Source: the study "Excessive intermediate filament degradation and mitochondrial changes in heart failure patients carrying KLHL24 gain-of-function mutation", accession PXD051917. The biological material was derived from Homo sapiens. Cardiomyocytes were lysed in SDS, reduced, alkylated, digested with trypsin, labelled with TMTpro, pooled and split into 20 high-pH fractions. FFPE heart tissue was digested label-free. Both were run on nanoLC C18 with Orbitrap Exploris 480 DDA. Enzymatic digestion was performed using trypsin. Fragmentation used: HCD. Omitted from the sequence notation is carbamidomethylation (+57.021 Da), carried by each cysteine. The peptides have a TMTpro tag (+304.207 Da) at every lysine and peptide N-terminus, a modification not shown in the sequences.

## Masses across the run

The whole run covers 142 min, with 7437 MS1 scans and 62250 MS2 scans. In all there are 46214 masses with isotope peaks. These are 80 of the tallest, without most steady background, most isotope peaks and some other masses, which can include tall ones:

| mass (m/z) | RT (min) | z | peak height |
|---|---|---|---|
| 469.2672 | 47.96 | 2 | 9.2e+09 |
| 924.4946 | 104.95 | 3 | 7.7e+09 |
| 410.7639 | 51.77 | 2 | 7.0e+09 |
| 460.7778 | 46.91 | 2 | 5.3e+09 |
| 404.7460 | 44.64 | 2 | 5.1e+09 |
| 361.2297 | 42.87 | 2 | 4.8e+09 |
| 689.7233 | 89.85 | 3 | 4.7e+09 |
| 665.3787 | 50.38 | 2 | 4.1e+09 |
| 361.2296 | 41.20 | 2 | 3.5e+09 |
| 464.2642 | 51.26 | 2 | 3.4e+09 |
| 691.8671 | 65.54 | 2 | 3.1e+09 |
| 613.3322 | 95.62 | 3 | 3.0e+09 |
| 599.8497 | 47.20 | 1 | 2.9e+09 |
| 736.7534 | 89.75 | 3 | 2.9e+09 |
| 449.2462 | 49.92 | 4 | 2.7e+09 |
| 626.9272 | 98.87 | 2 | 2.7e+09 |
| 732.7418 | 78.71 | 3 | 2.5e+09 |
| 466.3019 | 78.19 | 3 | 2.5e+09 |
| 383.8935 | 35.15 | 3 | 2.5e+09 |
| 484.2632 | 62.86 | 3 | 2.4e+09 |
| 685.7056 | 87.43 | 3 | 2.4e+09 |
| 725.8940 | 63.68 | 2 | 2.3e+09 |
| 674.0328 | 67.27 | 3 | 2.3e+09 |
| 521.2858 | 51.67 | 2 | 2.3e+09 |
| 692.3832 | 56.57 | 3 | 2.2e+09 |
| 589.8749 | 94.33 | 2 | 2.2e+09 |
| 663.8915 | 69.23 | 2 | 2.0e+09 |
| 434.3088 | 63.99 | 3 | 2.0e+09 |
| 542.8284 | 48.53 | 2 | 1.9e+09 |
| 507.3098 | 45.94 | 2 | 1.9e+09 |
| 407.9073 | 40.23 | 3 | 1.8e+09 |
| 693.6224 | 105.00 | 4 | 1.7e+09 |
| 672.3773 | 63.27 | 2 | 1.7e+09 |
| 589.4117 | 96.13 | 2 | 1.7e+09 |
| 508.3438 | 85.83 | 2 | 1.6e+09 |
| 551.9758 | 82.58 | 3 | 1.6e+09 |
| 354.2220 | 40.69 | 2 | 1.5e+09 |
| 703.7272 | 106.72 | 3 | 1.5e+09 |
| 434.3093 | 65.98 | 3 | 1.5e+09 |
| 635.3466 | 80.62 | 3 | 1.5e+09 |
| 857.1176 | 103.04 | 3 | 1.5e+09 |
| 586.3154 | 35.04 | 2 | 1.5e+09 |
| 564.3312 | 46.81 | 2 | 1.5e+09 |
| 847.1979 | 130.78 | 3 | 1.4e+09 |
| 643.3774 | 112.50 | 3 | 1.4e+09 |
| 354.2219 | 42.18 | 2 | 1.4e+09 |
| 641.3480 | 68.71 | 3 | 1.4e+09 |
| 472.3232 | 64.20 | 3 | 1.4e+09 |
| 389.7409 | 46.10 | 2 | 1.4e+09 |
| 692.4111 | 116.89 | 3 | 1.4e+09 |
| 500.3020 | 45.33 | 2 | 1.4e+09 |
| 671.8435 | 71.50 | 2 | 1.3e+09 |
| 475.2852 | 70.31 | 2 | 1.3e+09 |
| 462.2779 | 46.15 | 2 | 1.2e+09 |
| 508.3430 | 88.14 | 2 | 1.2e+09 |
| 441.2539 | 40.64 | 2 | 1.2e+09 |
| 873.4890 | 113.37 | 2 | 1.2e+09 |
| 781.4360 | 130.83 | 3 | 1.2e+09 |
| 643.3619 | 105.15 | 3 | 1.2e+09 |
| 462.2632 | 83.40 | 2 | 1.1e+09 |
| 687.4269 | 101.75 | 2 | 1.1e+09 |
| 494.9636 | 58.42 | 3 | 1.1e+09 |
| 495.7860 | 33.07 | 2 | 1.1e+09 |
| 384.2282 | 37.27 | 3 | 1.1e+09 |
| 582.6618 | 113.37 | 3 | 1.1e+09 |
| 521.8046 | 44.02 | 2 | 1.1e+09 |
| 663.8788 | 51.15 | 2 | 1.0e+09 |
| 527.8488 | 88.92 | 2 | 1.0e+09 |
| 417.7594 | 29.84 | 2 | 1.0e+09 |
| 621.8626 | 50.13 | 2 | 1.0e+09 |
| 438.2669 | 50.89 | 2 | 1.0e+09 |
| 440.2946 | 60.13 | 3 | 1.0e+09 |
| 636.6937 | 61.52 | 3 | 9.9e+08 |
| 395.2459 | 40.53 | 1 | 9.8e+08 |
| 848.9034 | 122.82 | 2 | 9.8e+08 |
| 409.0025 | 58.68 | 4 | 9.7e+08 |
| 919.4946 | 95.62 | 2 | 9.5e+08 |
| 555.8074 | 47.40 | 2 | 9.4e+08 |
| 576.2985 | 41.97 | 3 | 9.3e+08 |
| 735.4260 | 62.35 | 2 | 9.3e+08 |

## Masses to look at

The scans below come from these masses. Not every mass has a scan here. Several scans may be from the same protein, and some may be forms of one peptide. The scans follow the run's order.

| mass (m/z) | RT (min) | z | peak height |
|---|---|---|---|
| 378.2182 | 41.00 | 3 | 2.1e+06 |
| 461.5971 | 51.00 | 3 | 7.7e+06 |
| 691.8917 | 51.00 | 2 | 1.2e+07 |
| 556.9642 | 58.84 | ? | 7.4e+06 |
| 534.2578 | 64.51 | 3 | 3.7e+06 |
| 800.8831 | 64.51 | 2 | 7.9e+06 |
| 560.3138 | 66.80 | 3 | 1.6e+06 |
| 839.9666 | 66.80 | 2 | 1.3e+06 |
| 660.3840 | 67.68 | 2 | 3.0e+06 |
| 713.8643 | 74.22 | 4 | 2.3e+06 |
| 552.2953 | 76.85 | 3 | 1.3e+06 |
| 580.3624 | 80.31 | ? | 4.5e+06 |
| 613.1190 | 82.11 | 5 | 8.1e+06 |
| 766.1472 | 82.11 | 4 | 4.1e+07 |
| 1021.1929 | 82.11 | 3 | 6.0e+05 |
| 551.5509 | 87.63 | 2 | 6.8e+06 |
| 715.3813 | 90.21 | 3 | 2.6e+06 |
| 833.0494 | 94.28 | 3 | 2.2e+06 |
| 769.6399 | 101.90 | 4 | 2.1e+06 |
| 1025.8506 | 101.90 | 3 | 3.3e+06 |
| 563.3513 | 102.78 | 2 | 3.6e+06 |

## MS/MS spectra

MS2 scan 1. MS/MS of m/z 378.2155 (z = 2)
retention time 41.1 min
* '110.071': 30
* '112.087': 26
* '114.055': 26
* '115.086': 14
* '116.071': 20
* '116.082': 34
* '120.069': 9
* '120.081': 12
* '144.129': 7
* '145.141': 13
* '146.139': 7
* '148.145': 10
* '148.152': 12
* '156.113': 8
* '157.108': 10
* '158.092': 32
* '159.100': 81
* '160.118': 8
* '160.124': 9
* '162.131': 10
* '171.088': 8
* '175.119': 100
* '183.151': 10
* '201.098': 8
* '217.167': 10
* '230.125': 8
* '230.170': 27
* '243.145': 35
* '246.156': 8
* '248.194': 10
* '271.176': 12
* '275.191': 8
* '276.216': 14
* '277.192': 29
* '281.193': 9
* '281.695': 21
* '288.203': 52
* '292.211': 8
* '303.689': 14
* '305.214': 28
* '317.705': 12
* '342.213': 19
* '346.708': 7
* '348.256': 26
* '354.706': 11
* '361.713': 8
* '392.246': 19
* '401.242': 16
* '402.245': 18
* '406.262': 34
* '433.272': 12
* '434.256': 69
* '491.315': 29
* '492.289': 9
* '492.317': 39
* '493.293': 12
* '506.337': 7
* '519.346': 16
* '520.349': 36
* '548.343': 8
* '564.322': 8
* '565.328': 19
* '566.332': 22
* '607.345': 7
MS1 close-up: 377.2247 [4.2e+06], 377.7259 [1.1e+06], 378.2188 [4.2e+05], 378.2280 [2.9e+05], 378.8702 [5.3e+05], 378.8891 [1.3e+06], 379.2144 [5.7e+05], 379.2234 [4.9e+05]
Ion assignments: -
Leading candidate: not identified

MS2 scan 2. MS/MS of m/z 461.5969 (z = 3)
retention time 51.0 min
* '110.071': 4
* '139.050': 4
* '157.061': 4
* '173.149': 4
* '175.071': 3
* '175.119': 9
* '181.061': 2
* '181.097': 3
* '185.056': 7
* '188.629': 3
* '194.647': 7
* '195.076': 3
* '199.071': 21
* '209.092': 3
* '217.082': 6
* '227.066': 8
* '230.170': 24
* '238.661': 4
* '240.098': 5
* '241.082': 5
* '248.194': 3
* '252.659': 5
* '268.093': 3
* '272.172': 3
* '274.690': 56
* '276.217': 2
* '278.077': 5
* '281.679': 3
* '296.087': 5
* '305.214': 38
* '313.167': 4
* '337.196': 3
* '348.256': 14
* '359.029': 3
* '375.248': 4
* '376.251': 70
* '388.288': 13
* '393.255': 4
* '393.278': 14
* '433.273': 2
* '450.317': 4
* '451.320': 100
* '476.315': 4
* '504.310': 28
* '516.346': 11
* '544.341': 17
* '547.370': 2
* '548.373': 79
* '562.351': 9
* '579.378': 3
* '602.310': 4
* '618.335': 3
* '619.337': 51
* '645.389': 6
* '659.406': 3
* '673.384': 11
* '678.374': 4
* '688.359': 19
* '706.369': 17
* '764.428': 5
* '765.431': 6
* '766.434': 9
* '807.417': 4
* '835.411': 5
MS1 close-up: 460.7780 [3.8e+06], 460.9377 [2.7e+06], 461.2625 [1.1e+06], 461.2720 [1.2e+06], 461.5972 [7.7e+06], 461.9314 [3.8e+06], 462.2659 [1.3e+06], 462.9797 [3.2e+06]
Ion assignments: 199.071 int. SE-H2O, 217.082 int. SE, 274.690 y2++, 305.214 intact tag, 348.256 a1, 376.251 b1, 451.320 y1, 476.315 a2, 504.310 b2, 548.373 y2, 602.310 b3-NH3, 619.337 b3, 659.406 y3-H2O, 678.374 a4, 688.359 b4-H2O, 706.369 b4, 807.417 a5, 835.411 b5
Leading candidate: AQDSEPK (prob. 99%)
From: Tensin-1 (TNS1, Q9HBL0)

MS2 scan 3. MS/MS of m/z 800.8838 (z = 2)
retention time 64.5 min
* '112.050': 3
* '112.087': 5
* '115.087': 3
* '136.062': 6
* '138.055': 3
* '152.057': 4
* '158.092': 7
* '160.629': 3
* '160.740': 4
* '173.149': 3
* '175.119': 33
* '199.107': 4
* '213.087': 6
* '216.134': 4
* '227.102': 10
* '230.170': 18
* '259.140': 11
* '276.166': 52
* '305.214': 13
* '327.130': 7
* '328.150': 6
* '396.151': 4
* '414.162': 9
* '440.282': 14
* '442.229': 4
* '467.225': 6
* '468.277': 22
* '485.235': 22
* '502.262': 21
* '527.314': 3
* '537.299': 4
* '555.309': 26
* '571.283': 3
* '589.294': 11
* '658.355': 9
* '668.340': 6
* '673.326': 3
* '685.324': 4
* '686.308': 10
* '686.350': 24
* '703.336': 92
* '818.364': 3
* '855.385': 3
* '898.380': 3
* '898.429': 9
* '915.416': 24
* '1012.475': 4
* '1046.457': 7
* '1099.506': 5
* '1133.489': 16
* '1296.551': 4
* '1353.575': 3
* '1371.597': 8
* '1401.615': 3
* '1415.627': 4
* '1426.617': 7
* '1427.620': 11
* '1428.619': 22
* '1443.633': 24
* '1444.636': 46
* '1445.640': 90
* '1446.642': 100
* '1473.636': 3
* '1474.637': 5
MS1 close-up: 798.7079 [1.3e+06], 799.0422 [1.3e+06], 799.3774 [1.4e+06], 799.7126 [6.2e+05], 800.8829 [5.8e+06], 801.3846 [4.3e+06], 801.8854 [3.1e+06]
Ion assignments: 112.087 Imm-R-NH3, 158.092 y1-NH3, 175.119 y1, 199.107 int. PE-CO, 213.087 int. PD, 227.102 int. PE, 259.140 y2-NH3, 276.166 y2, 305.214 intact tag, 327.130 int. PDN, 328.150 int. PET, 414.162 int. PDNS, 440.282 a1, 468.277 b1, 485.235 y4-NH3, 502.262 y4, 527.314 a2, 537.299 b2-H2O, 555.309 b2, 571.283 y5-H2O, 589.294 y5, 658.355 a3, 668.340 b3-H2O, 685.324 y6-H2O, 686.308 y6-NH3, 686.350 b3, 703.336 y6, 818.364 y7, 898.429 b5, 915.416 y8, 1012.475 b6, 1046.457 y9, 1099.506 b7, 1133.489 y10
Leading candidate: YSMPDNSPETR (prob. 99%)
From: Tensin-1 (TNS1, Q9HBL0)

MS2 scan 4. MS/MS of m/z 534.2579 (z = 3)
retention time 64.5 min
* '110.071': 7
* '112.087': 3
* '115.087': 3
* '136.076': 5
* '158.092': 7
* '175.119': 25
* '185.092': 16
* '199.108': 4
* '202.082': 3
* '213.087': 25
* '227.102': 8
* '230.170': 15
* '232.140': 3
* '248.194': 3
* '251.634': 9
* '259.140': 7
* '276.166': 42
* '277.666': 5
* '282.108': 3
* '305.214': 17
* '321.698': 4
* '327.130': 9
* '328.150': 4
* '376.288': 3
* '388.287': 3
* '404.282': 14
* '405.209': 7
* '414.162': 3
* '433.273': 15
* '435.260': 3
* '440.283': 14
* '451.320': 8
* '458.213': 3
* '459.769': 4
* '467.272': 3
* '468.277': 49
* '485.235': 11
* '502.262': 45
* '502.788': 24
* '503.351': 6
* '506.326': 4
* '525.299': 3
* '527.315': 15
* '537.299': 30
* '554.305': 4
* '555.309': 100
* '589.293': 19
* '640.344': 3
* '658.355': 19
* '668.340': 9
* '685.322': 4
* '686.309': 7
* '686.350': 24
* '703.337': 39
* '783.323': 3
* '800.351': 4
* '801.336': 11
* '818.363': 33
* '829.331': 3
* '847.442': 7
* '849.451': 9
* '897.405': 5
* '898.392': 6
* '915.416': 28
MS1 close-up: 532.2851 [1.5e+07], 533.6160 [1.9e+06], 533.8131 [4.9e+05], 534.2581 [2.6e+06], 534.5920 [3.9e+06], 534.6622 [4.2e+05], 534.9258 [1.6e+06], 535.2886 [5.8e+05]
Same neutral mass as scan 3, at another charge and at about the same time. The peaks in common include scan 3's b3, y1, y2, y4, y5, y6, y7 and y8.
Ion assignments: 112.087 Imm-R-NH3, 136.076 Imm-Y, 158.092 y1-NH3, 175.119 y1, 185.092 int. SP, 199.108 int. PE-CO, 202.082 int. NS, 213.087 int. PD, 227.102 int. PE, 251.634 y4++, 259.140 y2-NH3, 276.166 y2, 305.214 intact tag, 327.130 int. PDN, 328.150 int. PET, 405.209 y3, 414.162 int. PDNS, 440.283 a1, 458.213 y8++, 468.277 b1, 485.235 y4-NH3, 502.262 y4, 527.315 a2, 537.299 b2-H2O, 555.309 b2, 589.293 y5, 658.355 a3, 668.340 b3-H2O, 685.322 y6-H2O, 686.309 y6-NH3, 686.350 b3, 703.337 y6, 800.351 y7-H2O, 801.336 y7-NH3, 818.363 y7, 897.405 y8-H2O, 898.392 y8-NH3, 915.416 y8
Leading candidate: YSMPDNSPETR (prob. 99%)
From: Tensin-1 (TNS1, Q9HBL0)

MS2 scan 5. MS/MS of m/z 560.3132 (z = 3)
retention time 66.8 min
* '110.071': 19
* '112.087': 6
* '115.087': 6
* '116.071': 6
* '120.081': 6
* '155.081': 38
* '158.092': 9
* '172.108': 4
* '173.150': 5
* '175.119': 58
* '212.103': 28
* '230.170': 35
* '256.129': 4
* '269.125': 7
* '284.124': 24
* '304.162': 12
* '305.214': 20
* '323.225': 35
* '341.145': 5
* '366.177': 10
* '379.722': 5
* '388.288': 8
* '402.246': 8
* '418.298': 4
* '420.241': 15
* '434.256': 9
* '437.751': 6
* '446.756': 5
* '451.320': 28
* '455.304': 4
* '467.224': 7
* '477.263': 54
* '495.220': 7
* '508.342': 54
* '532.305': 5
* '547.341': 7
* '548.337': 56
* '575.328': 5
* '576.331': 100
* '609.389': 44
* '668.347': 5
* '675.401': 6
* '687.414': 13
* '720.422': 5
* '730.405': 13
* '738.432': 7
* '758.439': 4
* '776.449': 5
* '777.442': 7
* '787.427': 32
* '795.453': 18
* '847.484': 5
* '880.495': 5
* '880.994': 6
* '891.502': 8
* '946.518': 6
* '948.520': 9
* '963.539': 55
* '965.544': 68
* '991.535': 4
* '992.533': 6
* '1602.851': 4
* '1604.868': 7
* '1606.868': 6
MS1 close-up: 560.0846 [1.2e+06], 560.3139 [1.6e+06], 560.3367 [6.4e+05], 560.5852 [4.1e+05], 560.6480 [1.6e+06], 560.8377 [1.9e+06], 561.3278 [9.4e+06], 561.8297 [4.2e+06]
Ion assignments: 155.081 int. PG, 212.103 int. PGG, 269.125 int. GGPG, 284.124 int. PGE, 305.214 intact tag, 341.145 int. GPGE, 366.177 int. PGGPG, 420.241 b1, 437.751 y6-H2O++, 446.756 y6++, 451.320 y1, 477.263 b2, 495.220 int. PGGPGE, 508.342 y2, 548.337 a3, 576.331 b3, 609.389 y3, 720.422 y4-H2O, 730.405 b5, 738.432 y4, 777.442 y5-H2O, 787.427 b6, 795.453 y5
Leading candidate: DGVPGGPGETGK (prob. 99%)
From: Collagen alpha-3(VI) chain (COL6A3, P12111)

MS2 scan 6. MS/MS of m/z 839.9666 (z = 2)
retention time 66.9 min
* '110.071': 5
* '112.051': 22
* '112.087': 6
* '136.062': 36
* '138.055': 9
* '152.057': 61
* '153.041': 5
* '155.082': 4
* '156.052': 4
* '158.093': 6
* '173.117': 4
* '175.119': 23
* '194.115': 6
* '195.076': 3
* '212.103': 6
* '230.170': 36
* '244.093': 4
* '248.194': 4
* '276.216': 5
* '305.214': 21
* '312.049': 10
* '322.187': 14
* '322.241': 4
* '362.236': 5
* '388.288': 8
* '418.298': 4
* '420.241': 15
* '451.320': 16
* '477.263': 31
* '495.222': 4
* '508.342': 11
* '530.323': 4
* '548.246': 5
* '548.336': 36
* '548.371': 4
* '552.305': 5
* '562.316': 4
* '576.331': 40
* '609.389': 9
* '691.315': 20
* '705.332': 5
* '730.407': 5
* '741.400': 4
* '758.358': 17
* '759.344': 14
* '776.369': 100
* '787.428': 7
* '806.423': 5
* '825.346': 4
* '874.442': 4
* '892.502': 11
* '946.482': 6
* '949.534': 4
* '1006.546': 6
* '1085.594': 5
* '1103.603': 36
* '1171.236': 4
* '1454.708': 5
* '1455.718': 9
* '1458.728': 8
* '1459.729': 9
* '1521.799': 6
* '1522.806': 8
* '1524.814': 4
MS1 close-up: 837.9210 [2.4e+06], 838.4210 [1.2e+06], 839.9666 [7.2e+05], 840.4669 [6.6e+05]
The same neutral mass as scan 5, in a different charge state and at about the same time. Shared peaks include scan 5's b1, b2, b3, b5, b6, y1, y2 and y3.
Ion assignments: 212.103 int. PGG, 305.214 intact tag, 420.241 b1, 451.320 y1, 477.263 b2, 495.222 int. PGGPGE, 508.342 y2, 548.336 a3, 552.305 y9++, 576.331 b3, 609.389 y3, 730.407 b5, 787.428 b6, 892.502 y6, 949.534 y7, 1006.546 y8, 1085.594 y9-H2O, 1103.603 y9
Leading candidate: DGVPGGPGETGK (prob. 99%)
From: Collagen alpha-3(VI) chain (COL6A3, P12111)

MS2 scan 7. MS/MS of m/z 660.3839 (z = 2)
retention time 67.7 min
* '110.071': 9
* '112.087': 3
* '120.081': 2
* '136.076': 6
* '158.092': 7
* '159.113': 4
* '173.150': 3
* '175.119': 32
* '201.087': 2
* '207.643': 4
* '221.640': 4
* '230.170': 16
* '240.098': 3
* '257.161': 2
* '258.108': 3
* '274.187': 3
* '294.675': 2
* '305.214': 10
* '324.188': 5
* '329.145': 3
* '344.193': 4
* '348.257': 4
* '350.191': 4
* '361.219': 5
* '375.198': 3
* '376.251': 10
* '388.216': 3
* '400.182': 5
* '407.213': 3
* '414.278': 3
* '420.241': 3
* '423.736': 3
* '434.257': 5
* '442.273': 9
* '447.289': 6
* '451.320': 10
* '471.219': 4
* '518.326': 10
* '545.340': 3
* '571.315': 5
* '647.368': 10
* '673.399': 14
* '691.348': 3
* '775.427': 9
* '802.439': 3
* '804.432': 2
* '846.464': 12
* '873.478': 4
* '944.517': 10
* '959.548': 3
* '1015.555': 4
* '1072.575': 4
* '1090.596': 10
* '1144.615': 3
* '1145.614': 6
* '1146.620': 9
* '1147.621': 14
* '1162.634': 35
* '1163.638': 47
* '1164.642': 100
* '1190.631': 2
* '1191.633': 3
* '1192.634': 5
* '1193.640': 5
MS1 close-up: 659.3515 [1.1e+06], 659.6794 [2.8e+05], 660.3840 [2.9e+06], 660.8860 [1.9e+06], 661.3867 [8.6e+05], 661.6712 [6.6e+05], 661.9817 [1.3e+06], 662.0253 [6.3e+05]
Ion assignments: 112.087 Imm-R-NH3, 158.092 y1-NH3, 175.119 y1, 257.161 y2-NH3, 274.187 y2, 305.214 intact tag, 329.145 int. AEQ, 344.193 y3-NH3, 348.257 a1, 361.219 y3, 376.251 b1, 400.182 int. AAEQ, 447.289 b2, 518.326 b3, 545.340 y5, 647.368 b4, 673.399 y6, 775.427 b5, 802.439 y7, 846.464 b6, 873.478 y8, 944.517 y9, 959.548 b7
Leading candidate: AAAEQAISVR (prob. 99%)
From: Exosome complex component 10 (EXOSC10, Q01780)

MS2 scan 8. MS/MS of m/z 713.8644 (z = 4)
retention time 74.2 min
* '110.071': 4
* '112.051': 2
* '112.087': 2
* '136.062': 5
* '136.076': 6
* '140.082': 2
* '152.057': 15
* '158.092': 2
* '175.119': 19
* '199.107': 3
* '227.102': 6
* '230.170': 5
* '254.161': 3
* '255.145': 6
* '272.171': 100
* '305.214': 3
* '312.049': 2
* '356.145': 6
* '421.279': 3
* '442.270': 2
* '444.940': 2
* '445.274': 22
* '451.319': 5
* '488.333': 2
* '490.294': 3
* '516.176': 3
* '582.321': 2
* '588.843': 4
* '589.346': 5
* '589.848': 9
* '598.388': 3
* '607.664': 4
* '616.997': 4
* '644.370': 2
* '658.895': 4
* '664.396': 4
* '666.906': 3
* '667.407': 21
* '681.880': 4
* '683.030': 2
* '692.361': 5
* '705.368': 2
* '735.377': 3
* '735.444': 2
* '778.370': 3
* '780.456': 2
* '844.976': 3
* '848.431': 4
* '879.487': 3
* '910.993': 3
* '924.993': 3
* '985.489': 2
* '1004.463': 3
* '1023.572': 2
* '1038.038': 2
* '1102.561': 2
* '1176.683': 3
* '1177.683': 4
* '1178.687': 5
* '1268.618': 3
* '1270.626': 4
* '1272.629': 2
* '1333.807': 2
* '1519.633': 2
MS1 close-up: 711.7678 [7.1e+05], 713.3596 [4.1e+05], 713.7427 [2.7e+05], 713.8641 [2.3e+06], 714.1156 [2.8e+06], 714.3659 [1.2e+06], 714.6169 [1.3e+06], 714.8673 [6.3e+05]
Ion assignments: 112.087 Imm-R-NH3, 136.076 Imm-Y, 158.092 y1-NH3, 175.119 y1, 199.107 int. PE-CO, 227.102 int. PE, 254.161 y2-H2O, 255.145 y2-NH3, 272.171 y2, 305.214 intact tag, 356.145 int. PEE, 445.274 b6+++, 488.333 b3-NH3++, 516.176 int. PEEC, 616.997 b10+++, 658.895 b6-NH3++, 667.407 b6++, 692.361 b12+++, 735.377 b13+++, 778.370 y6, 780.456 b8++, 844.976 b9++, 924.993 b10++, 1004.463 y8, 1038.038 b12++, 1102.561 b13++, 1333.807 b6, 1519.633 y12
Leading candidate: VRKPEDPEECPEEVYDPR (prob. 90%)
From: PSME3-interacting protein (PSME3IP1, Q9GZU8)

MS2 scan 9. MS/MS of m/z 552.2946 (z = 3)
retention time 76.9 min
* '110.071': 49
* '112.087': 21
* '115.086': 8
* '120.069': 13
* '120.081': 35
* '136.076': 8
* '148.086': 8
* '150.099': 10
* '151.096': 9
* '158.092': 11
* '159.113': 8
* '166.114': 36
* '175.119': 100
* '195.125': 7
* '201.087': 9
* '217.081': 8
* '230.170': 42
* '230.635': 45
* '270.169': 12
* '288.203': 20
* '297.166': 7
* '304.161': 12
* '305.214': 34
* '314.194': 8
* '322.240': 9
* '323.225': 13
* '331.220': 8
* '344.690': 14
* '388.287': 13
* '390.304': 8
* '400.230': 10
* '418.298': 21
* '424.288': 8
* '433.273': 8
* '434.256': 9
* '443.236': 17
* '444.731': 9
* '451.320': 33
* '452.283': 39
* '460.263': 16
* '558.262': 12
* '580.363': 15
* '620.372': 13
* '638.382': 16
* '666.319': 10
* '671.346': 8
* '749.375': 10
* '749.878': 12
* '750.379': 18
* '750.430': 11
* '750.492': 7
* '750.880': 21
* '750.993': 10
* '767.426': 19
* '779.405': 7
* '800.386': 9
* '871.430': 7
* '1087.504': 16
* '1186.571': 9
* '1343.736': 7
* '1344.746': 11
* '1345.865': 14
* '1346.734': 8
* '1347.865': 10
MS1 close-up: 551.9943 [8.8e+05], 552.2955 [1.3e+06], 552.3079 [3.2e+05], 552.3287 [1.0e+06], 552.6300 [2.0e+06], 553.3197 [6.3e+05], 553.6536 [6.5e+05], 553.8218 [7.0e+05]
Ion assignments: 112.087 Imm-R-NH3, 120.081 Imm-F, 158.092 y1-NH3, 166.114 y2++, 175.119 y1, 201.087 int. EA, 217.081 int. SE, 230.635 y3++, 305.214 intact tag, 314.194 y2-NH3, 331.220 y2, 344.690 y5++, 424.288 a1, 443.236 y3-NH3, 444.731 y7++, 452.283 b1, 460.263 y3, 558.262 y4-NH3, 620.372 b3-H2O, 638.382 b3, 671.346 y5-NH3, 767.426 b4, 800.386 y6-NH3, 871.430 y7-NH3, 1087.504 y9-NH3, 1186.571 y10-NH3
Leading candidate: FVSEAELDERR (prob. 99%)
From: PSME3-interacting protein (PSME3IP1, Q9GZU8)

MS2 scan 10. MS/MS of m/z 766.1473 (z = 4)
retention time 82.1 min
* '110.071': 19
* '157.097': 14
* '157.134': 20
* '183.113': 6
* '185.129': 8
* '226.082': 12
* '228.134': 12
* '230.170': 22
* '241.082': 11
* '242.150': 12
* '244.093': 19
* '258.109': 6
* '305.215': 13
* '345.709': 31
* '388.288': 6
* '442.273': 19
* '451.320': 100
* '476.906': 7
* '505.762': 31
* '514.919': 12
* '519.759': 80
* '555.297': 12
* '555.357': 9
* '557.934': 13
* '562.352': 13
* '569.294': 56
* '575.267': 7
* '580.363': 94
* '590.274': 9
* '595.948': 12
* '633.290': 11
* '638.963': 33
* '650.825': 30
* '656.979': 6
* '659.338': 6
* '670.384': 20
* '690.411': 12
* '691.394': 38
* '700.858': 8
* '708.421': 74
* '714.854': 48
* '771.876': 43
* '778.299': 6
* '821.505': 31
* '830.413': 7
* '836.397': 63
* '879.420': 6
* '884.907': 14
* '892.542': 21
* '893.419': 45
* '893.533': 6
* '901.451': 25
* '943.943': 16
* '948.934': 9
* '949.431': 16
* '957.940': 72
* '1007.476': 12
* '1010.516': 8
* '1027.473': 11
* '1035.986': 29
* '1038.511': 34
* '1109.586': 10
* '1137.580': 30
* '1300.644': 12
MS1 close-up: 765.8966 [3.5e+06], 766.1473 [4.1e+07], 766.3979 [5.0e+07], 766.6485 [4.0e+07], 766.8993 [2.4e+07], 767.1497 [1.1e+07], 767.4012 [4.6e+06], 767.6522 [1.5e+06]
Ion assignments: 110.071 Imm-H, 157.097 int. VG, 157.134 int. AI-CO, 185.129 int. AI, 226.082 int. NE-H2O, 228.134 int. GVA, 242.150 int. IQ, 244.093 int. NE, 258.109 int. QE, 305.215 intact tag, 345.709 y3-H2O++, 442.273 b1, 451.320 y1, 476.906 b9+++, 514.919 b10+++, 519.759 b6++, 555.357 b2, 557.934 b11+++, 562.352 y2-H2O, 569.294 b7++, 580.363 y2, 595.948 b12+++, 638.963 b13+++, 650.825 b8++, 670.384 b3, 690.411 y3-H2O, 691.394 y3-NH3, 708.421 y3, 714.854 b9++, 771.876 b10++, 821.505 y4, 830.413 b4, 836.397 b11++, 884.907 b12-NH3++, 892.542 y5, 893.419 b12++, 901.451 b5, 948.934 b13-H2O++, 949.431 b13-NH3++, 957.940 b13++, 1007.476 b14++, 1010.516 a6, 1027.473 b15-NH3++, 1035.986 b15++, 1038.511 b6, 1109.586 a7, 1137.580 b7, 1300.644 b8
Leading candidate: HIDCAHVYQNENEVGVAIQEK (prob. 99%)
From: Aldo-keto reductase family 1 member B1 (AKR1B1, P15121)

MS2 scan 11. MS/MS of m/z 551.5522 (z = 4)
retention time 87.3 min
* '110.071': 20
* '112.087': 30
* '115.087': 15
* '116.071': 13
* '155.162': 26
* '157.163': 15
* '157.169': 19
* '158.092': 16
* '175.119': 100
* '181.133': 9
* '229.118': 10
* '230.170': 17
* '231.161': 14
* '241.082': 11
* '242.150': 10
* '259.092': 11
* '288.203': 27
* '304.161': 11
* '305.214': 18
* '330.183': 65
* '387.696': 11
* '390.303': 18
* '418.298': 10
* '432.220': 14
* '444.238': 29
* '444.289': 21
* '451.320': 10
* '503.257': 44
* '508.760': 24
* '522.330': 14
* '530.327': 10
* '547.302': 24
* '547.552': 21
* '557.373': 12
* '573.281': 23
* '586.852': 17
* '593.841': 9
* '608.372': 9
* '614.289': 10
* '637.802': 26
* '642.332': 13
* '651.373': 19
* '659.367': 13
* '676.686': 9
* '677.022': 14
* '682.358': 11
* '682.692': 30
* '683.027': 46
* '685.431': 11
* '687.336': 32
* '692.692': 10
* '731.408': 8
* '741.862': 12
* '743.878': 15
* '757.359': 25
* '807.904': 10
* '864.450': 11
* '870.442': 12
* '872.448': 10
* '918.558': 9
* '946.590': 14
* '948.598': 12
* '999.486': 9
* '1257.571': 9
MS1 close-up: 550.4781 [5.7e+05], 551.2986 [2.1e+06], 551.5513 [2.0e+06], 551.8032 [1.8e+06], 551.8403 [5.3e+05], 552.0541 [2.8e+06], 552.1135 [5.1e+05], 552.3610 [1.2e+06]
Ion assignments: -
Leading candidate: no confident match

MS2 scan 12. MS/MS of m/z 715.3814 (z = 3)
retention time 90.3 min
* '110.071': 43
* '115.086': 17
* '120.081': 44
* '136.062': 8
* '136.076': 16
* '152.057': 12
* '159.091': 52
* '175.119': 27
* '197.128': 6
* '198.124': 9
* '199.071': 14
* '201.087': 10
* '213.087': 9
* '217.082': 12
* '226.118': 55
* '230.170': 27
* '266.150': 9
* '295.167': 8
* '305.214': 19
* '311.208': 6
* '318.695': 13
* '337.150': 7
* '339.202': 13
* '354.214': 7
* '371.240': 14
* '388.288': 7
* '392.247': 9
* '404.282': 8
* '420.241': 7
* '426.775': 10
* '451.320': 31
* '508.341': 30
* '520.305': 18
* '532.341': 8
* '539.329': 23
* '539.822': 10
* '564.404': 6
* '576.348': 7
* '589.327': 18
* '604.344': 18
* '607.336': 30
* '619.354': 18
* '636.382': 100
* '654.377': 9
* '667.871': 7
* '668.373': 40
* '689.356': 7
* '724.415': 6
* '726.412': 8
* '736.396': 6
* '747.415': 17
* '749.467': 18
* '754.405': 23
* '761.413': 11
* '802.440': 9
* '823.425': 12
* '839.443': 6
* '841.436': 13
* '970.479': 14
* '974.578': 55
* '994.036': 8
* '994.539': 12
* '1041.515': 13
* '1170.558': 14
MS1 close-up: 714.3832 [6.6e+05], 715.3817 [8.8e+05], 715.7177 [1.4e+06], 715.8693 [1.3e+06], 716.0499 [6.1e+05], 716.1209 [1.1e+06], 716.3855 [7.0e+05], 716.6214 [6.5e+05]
Ion assignments: 120.081 Imm-F, 175.119 y1, 197.128 int. PV, 198.124 int. PQ-CO, 199.071 int. SE-H2O, 201.087 int. EA, 217.082 int. SE, 226.118 int. PQ, 266.150 int. PPA, 305.214 intact tag, 318.695 y6++, 339.202 int. PQL, 354.214 y3-NH3, 371.240 y3, 392.247 b1, 520.305 b2, 539.329 y5, 589.327 b3-H2O, 604.344 int. PQLPPA, 607.336 b3, 619.354 y6-NH3, 636.382 y6, 726.412 a4, 736.396 b4-H2O, 749.467 y7, 754.405 b4, 823.425 b5-H2O, 841.436 b5, 970.479 b6, 974.578 y9, 1041.515 b7, 1170.558 b8
Leading candidate: SQSFSEAEPQLPPAPVR (prob. 99%)
From: Tensin-1 (TNS1, Q9HBL0)

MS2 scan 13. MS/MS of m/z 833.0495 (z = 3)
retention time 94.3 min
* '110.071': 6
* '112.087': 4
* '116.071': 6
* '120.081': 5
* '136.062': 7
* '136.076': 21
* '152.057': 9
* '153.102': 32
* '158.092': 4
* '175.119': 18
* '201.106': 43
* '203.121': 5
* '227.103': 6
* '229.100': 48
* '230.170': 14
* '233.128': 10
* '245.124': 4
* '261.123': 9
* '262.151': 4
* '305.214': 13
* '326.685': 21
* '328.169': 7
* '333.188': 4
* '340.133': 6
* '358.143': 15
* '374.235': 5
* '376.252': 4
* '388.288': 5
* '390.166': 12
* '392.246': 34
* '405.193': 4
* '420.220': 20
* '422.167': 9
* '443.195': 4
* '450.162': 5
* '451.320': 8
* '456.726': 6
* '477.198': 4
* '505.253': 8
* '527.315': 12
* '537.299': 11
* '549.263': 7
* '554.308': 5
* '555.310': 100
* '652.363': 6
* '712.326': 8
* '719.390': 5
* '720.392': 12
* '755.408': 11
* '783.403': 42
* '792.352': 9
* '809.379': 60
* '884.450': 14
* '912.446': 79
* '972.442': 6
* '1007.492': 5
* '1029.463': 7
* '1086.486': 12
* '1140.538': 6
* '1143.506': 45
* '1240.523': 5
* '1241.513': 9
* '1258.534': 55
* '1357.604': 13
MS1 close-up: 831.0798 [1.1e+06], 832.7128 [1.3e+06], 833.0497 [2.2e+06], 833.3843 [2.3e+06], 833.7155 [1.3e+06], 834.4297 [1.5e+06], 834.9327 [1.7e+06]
Ion assignments: 112.087 Imm-R-NH3, 136.076 Imm-Y, 158.092 y1-NH3, 175.119 y1, 201.106 int. PM-CO, 227.103 int. EP, 229.100 int. PM, 233.128 int. YP-CO, 245.124 y2-NH3, 261.123 int. YP, 262.151 y2, 305.214 intact tag, 328.169 int. PMV, 333.188 y3, 340.133 int. PME-H2O, 358.143 int. PME, 390.166 int. PYE, 392.246 b1, 405.193 y7++, 420.220 y4, 443.195 int. PMVN(deam), 477.198 int. PYES, 527.315 a2, 537.299 b2-H2O, 549.263 y5, 555.310 b2, 652.363 b3, 712.326 y6, 755.408 a4, 783.403 b4, 792.352 y7-NH3, 809.379 y7, 884.450 a5, 912.446 b5, 972.442 y8, 1029.463 y9, 1086.486 y10, 1140.538 b7, 1143.506 y11, 1240.523 y12-H2O, 1241.513 y12-NH3, 1258.534 y12, 1357.604 y13
Leading candidate: SYPMEPMVN(deam)GGGYPYESASR (prob. 99%)
From: Tensin-1 (TNS1, Q9HBL0)

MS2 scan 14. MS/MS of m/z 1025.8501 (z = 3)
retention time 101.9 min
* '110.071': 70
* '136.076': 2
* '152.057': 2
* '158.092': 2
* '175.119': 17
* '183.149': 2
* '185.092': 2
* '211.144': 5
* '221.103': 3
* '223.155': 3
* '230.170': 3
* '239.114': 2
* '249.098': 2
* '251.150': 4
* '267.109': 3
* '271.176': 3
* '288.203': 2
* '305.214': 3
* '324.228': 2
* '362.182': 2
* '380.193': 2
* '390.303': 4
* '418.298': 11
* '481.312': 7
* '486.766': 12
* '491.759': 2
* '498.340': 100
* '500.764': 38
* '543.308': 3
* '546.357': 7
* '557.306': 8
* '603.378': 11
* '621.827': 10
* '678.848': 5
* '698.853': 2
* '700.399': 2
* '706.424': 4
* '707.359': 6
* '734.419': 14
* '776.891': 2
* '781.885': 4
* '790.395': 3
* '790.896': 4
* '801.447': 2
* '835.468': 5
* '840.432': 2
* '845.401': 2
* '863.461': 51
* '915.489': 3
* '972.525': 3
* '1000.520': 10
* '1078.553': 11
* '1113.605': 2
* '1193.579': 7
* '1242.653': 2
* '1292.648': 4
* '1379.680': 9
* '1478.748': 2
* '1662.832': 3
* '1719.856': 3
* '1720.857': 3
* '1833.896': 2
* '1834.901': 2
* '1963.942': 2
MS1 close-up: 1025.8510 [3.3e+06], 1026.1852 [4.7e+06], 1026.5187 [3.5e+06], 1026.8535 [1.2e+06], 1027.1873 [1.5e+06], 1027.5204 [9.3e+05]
Ion assignments: 110.071 Imm-H, 136.076 Imm-Y, 158.092 y1-NH3, 175.119 y1, 183.149 int. PL-CO, 185.092 int. PS, 211.144 int. PL, 223.155 int. HL-CO, 239.114 int. EH-CO, 249.098 int. EH-H2O, 251.150 int. HL, 267.109 int. EH, 271.176 y2-NH3, 288.203 y2, 305.214 intact tag, 324.228 int. PLI, 362.182 int. EHL-H2O, 380.193 int. EHL, 390.303 a1, 418.298 b1, 481.312 y4-NH3, 491.759 b6-H2O++, 498.340 y4, 500.764 b6++, 546.357 b2, 557.306 b7++, 603.378 b3, 621.827 b8++, 678.848 b9++, 700.399 y6, 706.424 a4, 707.359 b10++, 734.419 b4, 790.395 b12-H2O++, 790.896 b12-NH3++, 801.447 y7, 835.468 a5, 863.461 b5, 915.489 y8, 972.525 a6, 1000.520 b6, 1078.553 y9, 1113.605 b7, 1193.579 y10, 1242.653 b8, 1292.648 y11, 1379.680 y12, 1478.748 y13, 1662.832 y15, 1719.856 y16, 1720.857 y16 iso1, 1833.896 y17, 1834.901 y17 iso1
Leading candidate: IQGMEHLENGPSVSVDYNTSDPLIR (prob. 99%)
From: Tensin-1 (TNS1, Q9HBL0)

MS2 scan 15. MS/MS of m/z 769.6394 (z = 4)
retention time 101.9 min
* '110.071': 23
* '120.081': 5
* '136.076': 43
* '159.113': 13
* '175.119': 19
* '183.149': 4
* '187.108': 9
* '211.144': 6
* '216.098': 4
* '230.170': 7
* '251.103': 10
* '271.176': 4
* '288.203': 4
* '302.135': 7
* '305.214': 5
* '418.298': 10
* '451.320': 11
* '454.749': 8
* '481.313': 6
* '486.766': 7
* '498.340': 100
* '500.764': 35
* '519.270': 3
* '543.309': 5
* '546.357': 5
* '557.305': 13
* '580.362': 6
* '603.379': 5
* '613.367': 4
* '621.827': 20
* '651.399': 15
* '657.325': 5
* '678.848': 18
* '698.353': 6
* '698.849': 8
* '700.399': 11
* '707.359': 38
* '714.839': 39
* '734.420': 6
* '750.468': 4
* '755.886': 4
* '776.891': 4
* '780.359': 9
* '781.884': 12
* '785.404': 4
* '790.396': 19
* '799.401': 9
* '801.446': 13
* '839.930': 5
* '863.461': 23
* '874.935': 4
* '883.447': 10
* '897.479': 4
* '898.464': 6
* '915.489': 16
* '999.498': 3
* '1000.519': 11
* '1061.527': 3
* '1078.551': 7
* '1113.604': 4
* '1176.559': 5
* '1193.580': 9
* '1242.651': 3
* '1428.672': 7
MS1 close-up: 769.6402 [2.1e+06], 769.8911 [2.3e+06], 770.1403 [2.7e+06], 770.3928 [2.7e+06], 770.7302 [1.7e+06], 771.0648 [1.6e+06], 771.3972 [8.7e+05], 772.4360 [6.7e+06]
The same neutral mass as scan 14, in a different charge state and at about the same time. The peaks in common include that scan's y1, y2, y4, y6, y7, y8, y9 and y10.
Ion assignments: 110.071 Imm-H, 136.076 Imm-Y, 159.113 int. SV-CO, 175.119 y1, 183.149 int. PL-CO, 187.108 int. SV, 211.144 int. PL, 216.098 int. NT, 271.176 y2-NH3, 288.203 y2, 302.135 int. SVD, 305.214 intact tag, 418.298 b1, 481.313 y4-NH3, 498.340 y4, 500.764 b6++, 546.357 b2, 557.305 b7++, 603.379 b3, 613.367 y5, 621.827 b8++, 678.848 b9++, 698.353 b10-H2O++, 698.849 b10-NH3++, 700.399 y6, 707.359 b10++, 734.420 b4, 755.886 b11++, 790.396 b12-H2O++, 799.401 b12++, 801.446 y7, 839.930 b13-H2O++, 863.461 b5, 883.447 b14-H2O++, 897.479 y8-H2O, 898.464 y8-NH3, 915.489 y8, 999.498 b16++, 1000.519 b6, 1061.527 y9-NH3, 1078.551 y9, 1113.604 b7, 1176.559 y10-NH3, 1193.580 y10, 1242.651 b8
Leading candidate: IQGMEHLENGPSVSVDYNTSDPLIR (prob. 99%)
From: Tensin-1 (TNS1, Q9HBL0)

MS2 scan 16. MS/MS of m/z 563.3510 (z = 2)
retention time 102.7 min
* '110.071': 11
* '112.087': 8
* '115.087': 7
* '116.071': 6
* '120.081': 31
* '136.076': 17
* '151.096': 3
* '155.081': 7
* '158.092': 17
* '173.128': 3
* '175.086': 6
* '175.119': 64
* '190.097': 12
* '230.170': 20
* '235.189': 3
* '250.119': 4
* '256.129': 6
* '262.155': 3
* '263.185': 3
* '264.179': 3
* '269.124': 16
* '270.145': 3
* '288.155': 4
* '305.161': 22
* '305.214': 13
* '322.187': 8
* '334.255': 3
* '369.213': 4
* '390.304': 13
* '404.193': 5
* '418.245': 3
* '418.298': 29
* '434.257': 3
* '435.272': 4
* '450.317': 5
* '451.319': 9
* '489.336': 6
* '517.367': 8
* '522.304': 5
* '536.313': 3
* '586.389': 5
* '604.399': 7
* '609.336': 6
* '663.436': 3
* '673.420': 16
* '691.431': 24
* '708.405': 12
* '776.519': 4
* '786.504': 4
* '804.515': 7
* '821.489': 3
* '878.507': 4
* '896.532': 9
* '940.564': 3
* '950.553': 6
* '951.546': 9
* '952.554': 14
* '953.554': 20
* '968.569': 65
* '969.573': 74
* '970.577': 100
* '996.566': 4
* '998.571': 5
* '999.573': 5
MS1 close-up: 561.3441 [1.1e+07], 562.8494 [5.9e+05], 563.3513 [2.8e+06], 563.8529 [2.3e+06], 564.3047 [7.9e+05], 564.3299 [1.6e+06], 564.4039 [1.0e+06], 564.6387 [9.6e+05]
Ion assignments: 112.087 Imm-R-NH3, 120.081 Imm-F, 158.092 y1-NH3, 175.119 y1, 270.145 int. SSI-H2O, 288.155 int. SSI, 305.161 y2-NH3, 305.214 intact tag, 322.187 y2, 390.304 a1, 418.245 y3-NH3, 418.298 b1, 435.272 y3, 517.367 b2, 522.304 y4, 586.389 b3-H2O, 604.399 b3, 609.336 y5, 663.436 a4, 673.420 b4-H2O, 691.431 b4, 708.405 y6, 776.519 a5, 786.504 b5-H2O, 804.515 b5
Leading candidate: IVSSIFR (prob. 99%)
From: PSME3-interacting protein (PSME3IP1, Q9GZU8)

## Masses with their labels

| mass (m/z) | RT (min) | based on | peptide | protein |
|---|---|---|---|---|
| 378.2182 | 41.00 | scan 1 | unlabelled | - |
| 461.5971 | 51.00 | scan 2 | AQDSEPK | TNS1 |
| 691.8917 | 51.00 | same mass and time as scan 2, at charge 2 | AQDSEPK | TNS1 |
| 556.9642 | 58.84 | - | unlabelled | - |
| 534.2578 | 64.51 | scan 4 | YSMPDNSPETR | TNS1 |
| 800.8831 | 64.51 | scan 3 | YSMPDNSPETR | TNS1 |
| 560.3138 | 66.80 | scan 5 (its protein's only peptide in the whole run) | DGVPGGPGETGK | COL6A3 (rests on one peptide) |
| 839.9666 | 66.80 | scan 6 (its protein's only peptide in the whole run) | DGVPGGPGETGK | COL6A3 (rests on one peptide) |
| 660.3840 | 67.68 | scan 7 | AAAEQAISVR | EXOSC10 |
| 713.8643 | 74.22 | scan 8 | VRKPEDPEECPEEVYDPR | PSME3IP1 |
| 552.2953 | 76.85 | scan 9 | FVSEAELDERR | PSME3IP1 |
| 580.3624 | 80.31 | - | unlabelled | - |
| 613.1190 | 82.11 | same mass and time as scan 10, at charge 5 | HIDCAHVYQNENEVGVAIQEK | AKR1B1 |
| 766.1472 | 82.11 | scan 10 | HIDCAHVYQNENEVGVAIQEK | AKR1B1 |
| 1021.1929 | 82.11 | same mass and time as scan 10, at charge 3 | HIDCAHVYQNENEVGVAIQEK | AKR1B1 |
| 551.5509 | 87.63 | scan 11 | unlabelled | - |
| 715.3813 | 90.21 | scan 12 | SQSFSEAEPQLPPAPVR | TNS1 |
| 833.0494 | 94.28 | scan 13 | SYPMEPMVN(deam)GGGYPYESASR | TNS1 |
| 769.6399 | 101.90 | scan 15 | IQGMEHLENGPSVSVDYNTSDPLIR | TNS1 |
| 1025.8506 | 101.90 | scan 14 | IQGMEHLENGPSVSVDYNTSDPLIR | TNS1 |
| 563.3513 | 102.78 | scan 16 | IVSSIFR | PSME3IP1 |

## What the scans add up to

- Scans 2, 3, 4, 12, 13, 14 and 15: 5 peptides of Tensin-1 (TNS1, Q9HBL0). These scans cover residues 436-460, 672-691, 744-760, 1143-1149 and 1544-1554 of its 1839 residues.
- Scans 8, 9 and 16: 3 peptides of PSME3-interacting protein (PSME3IP1, Q9GZU8). These scans cover residues 15-25, 35-52 and 240-246 of its 254 residues.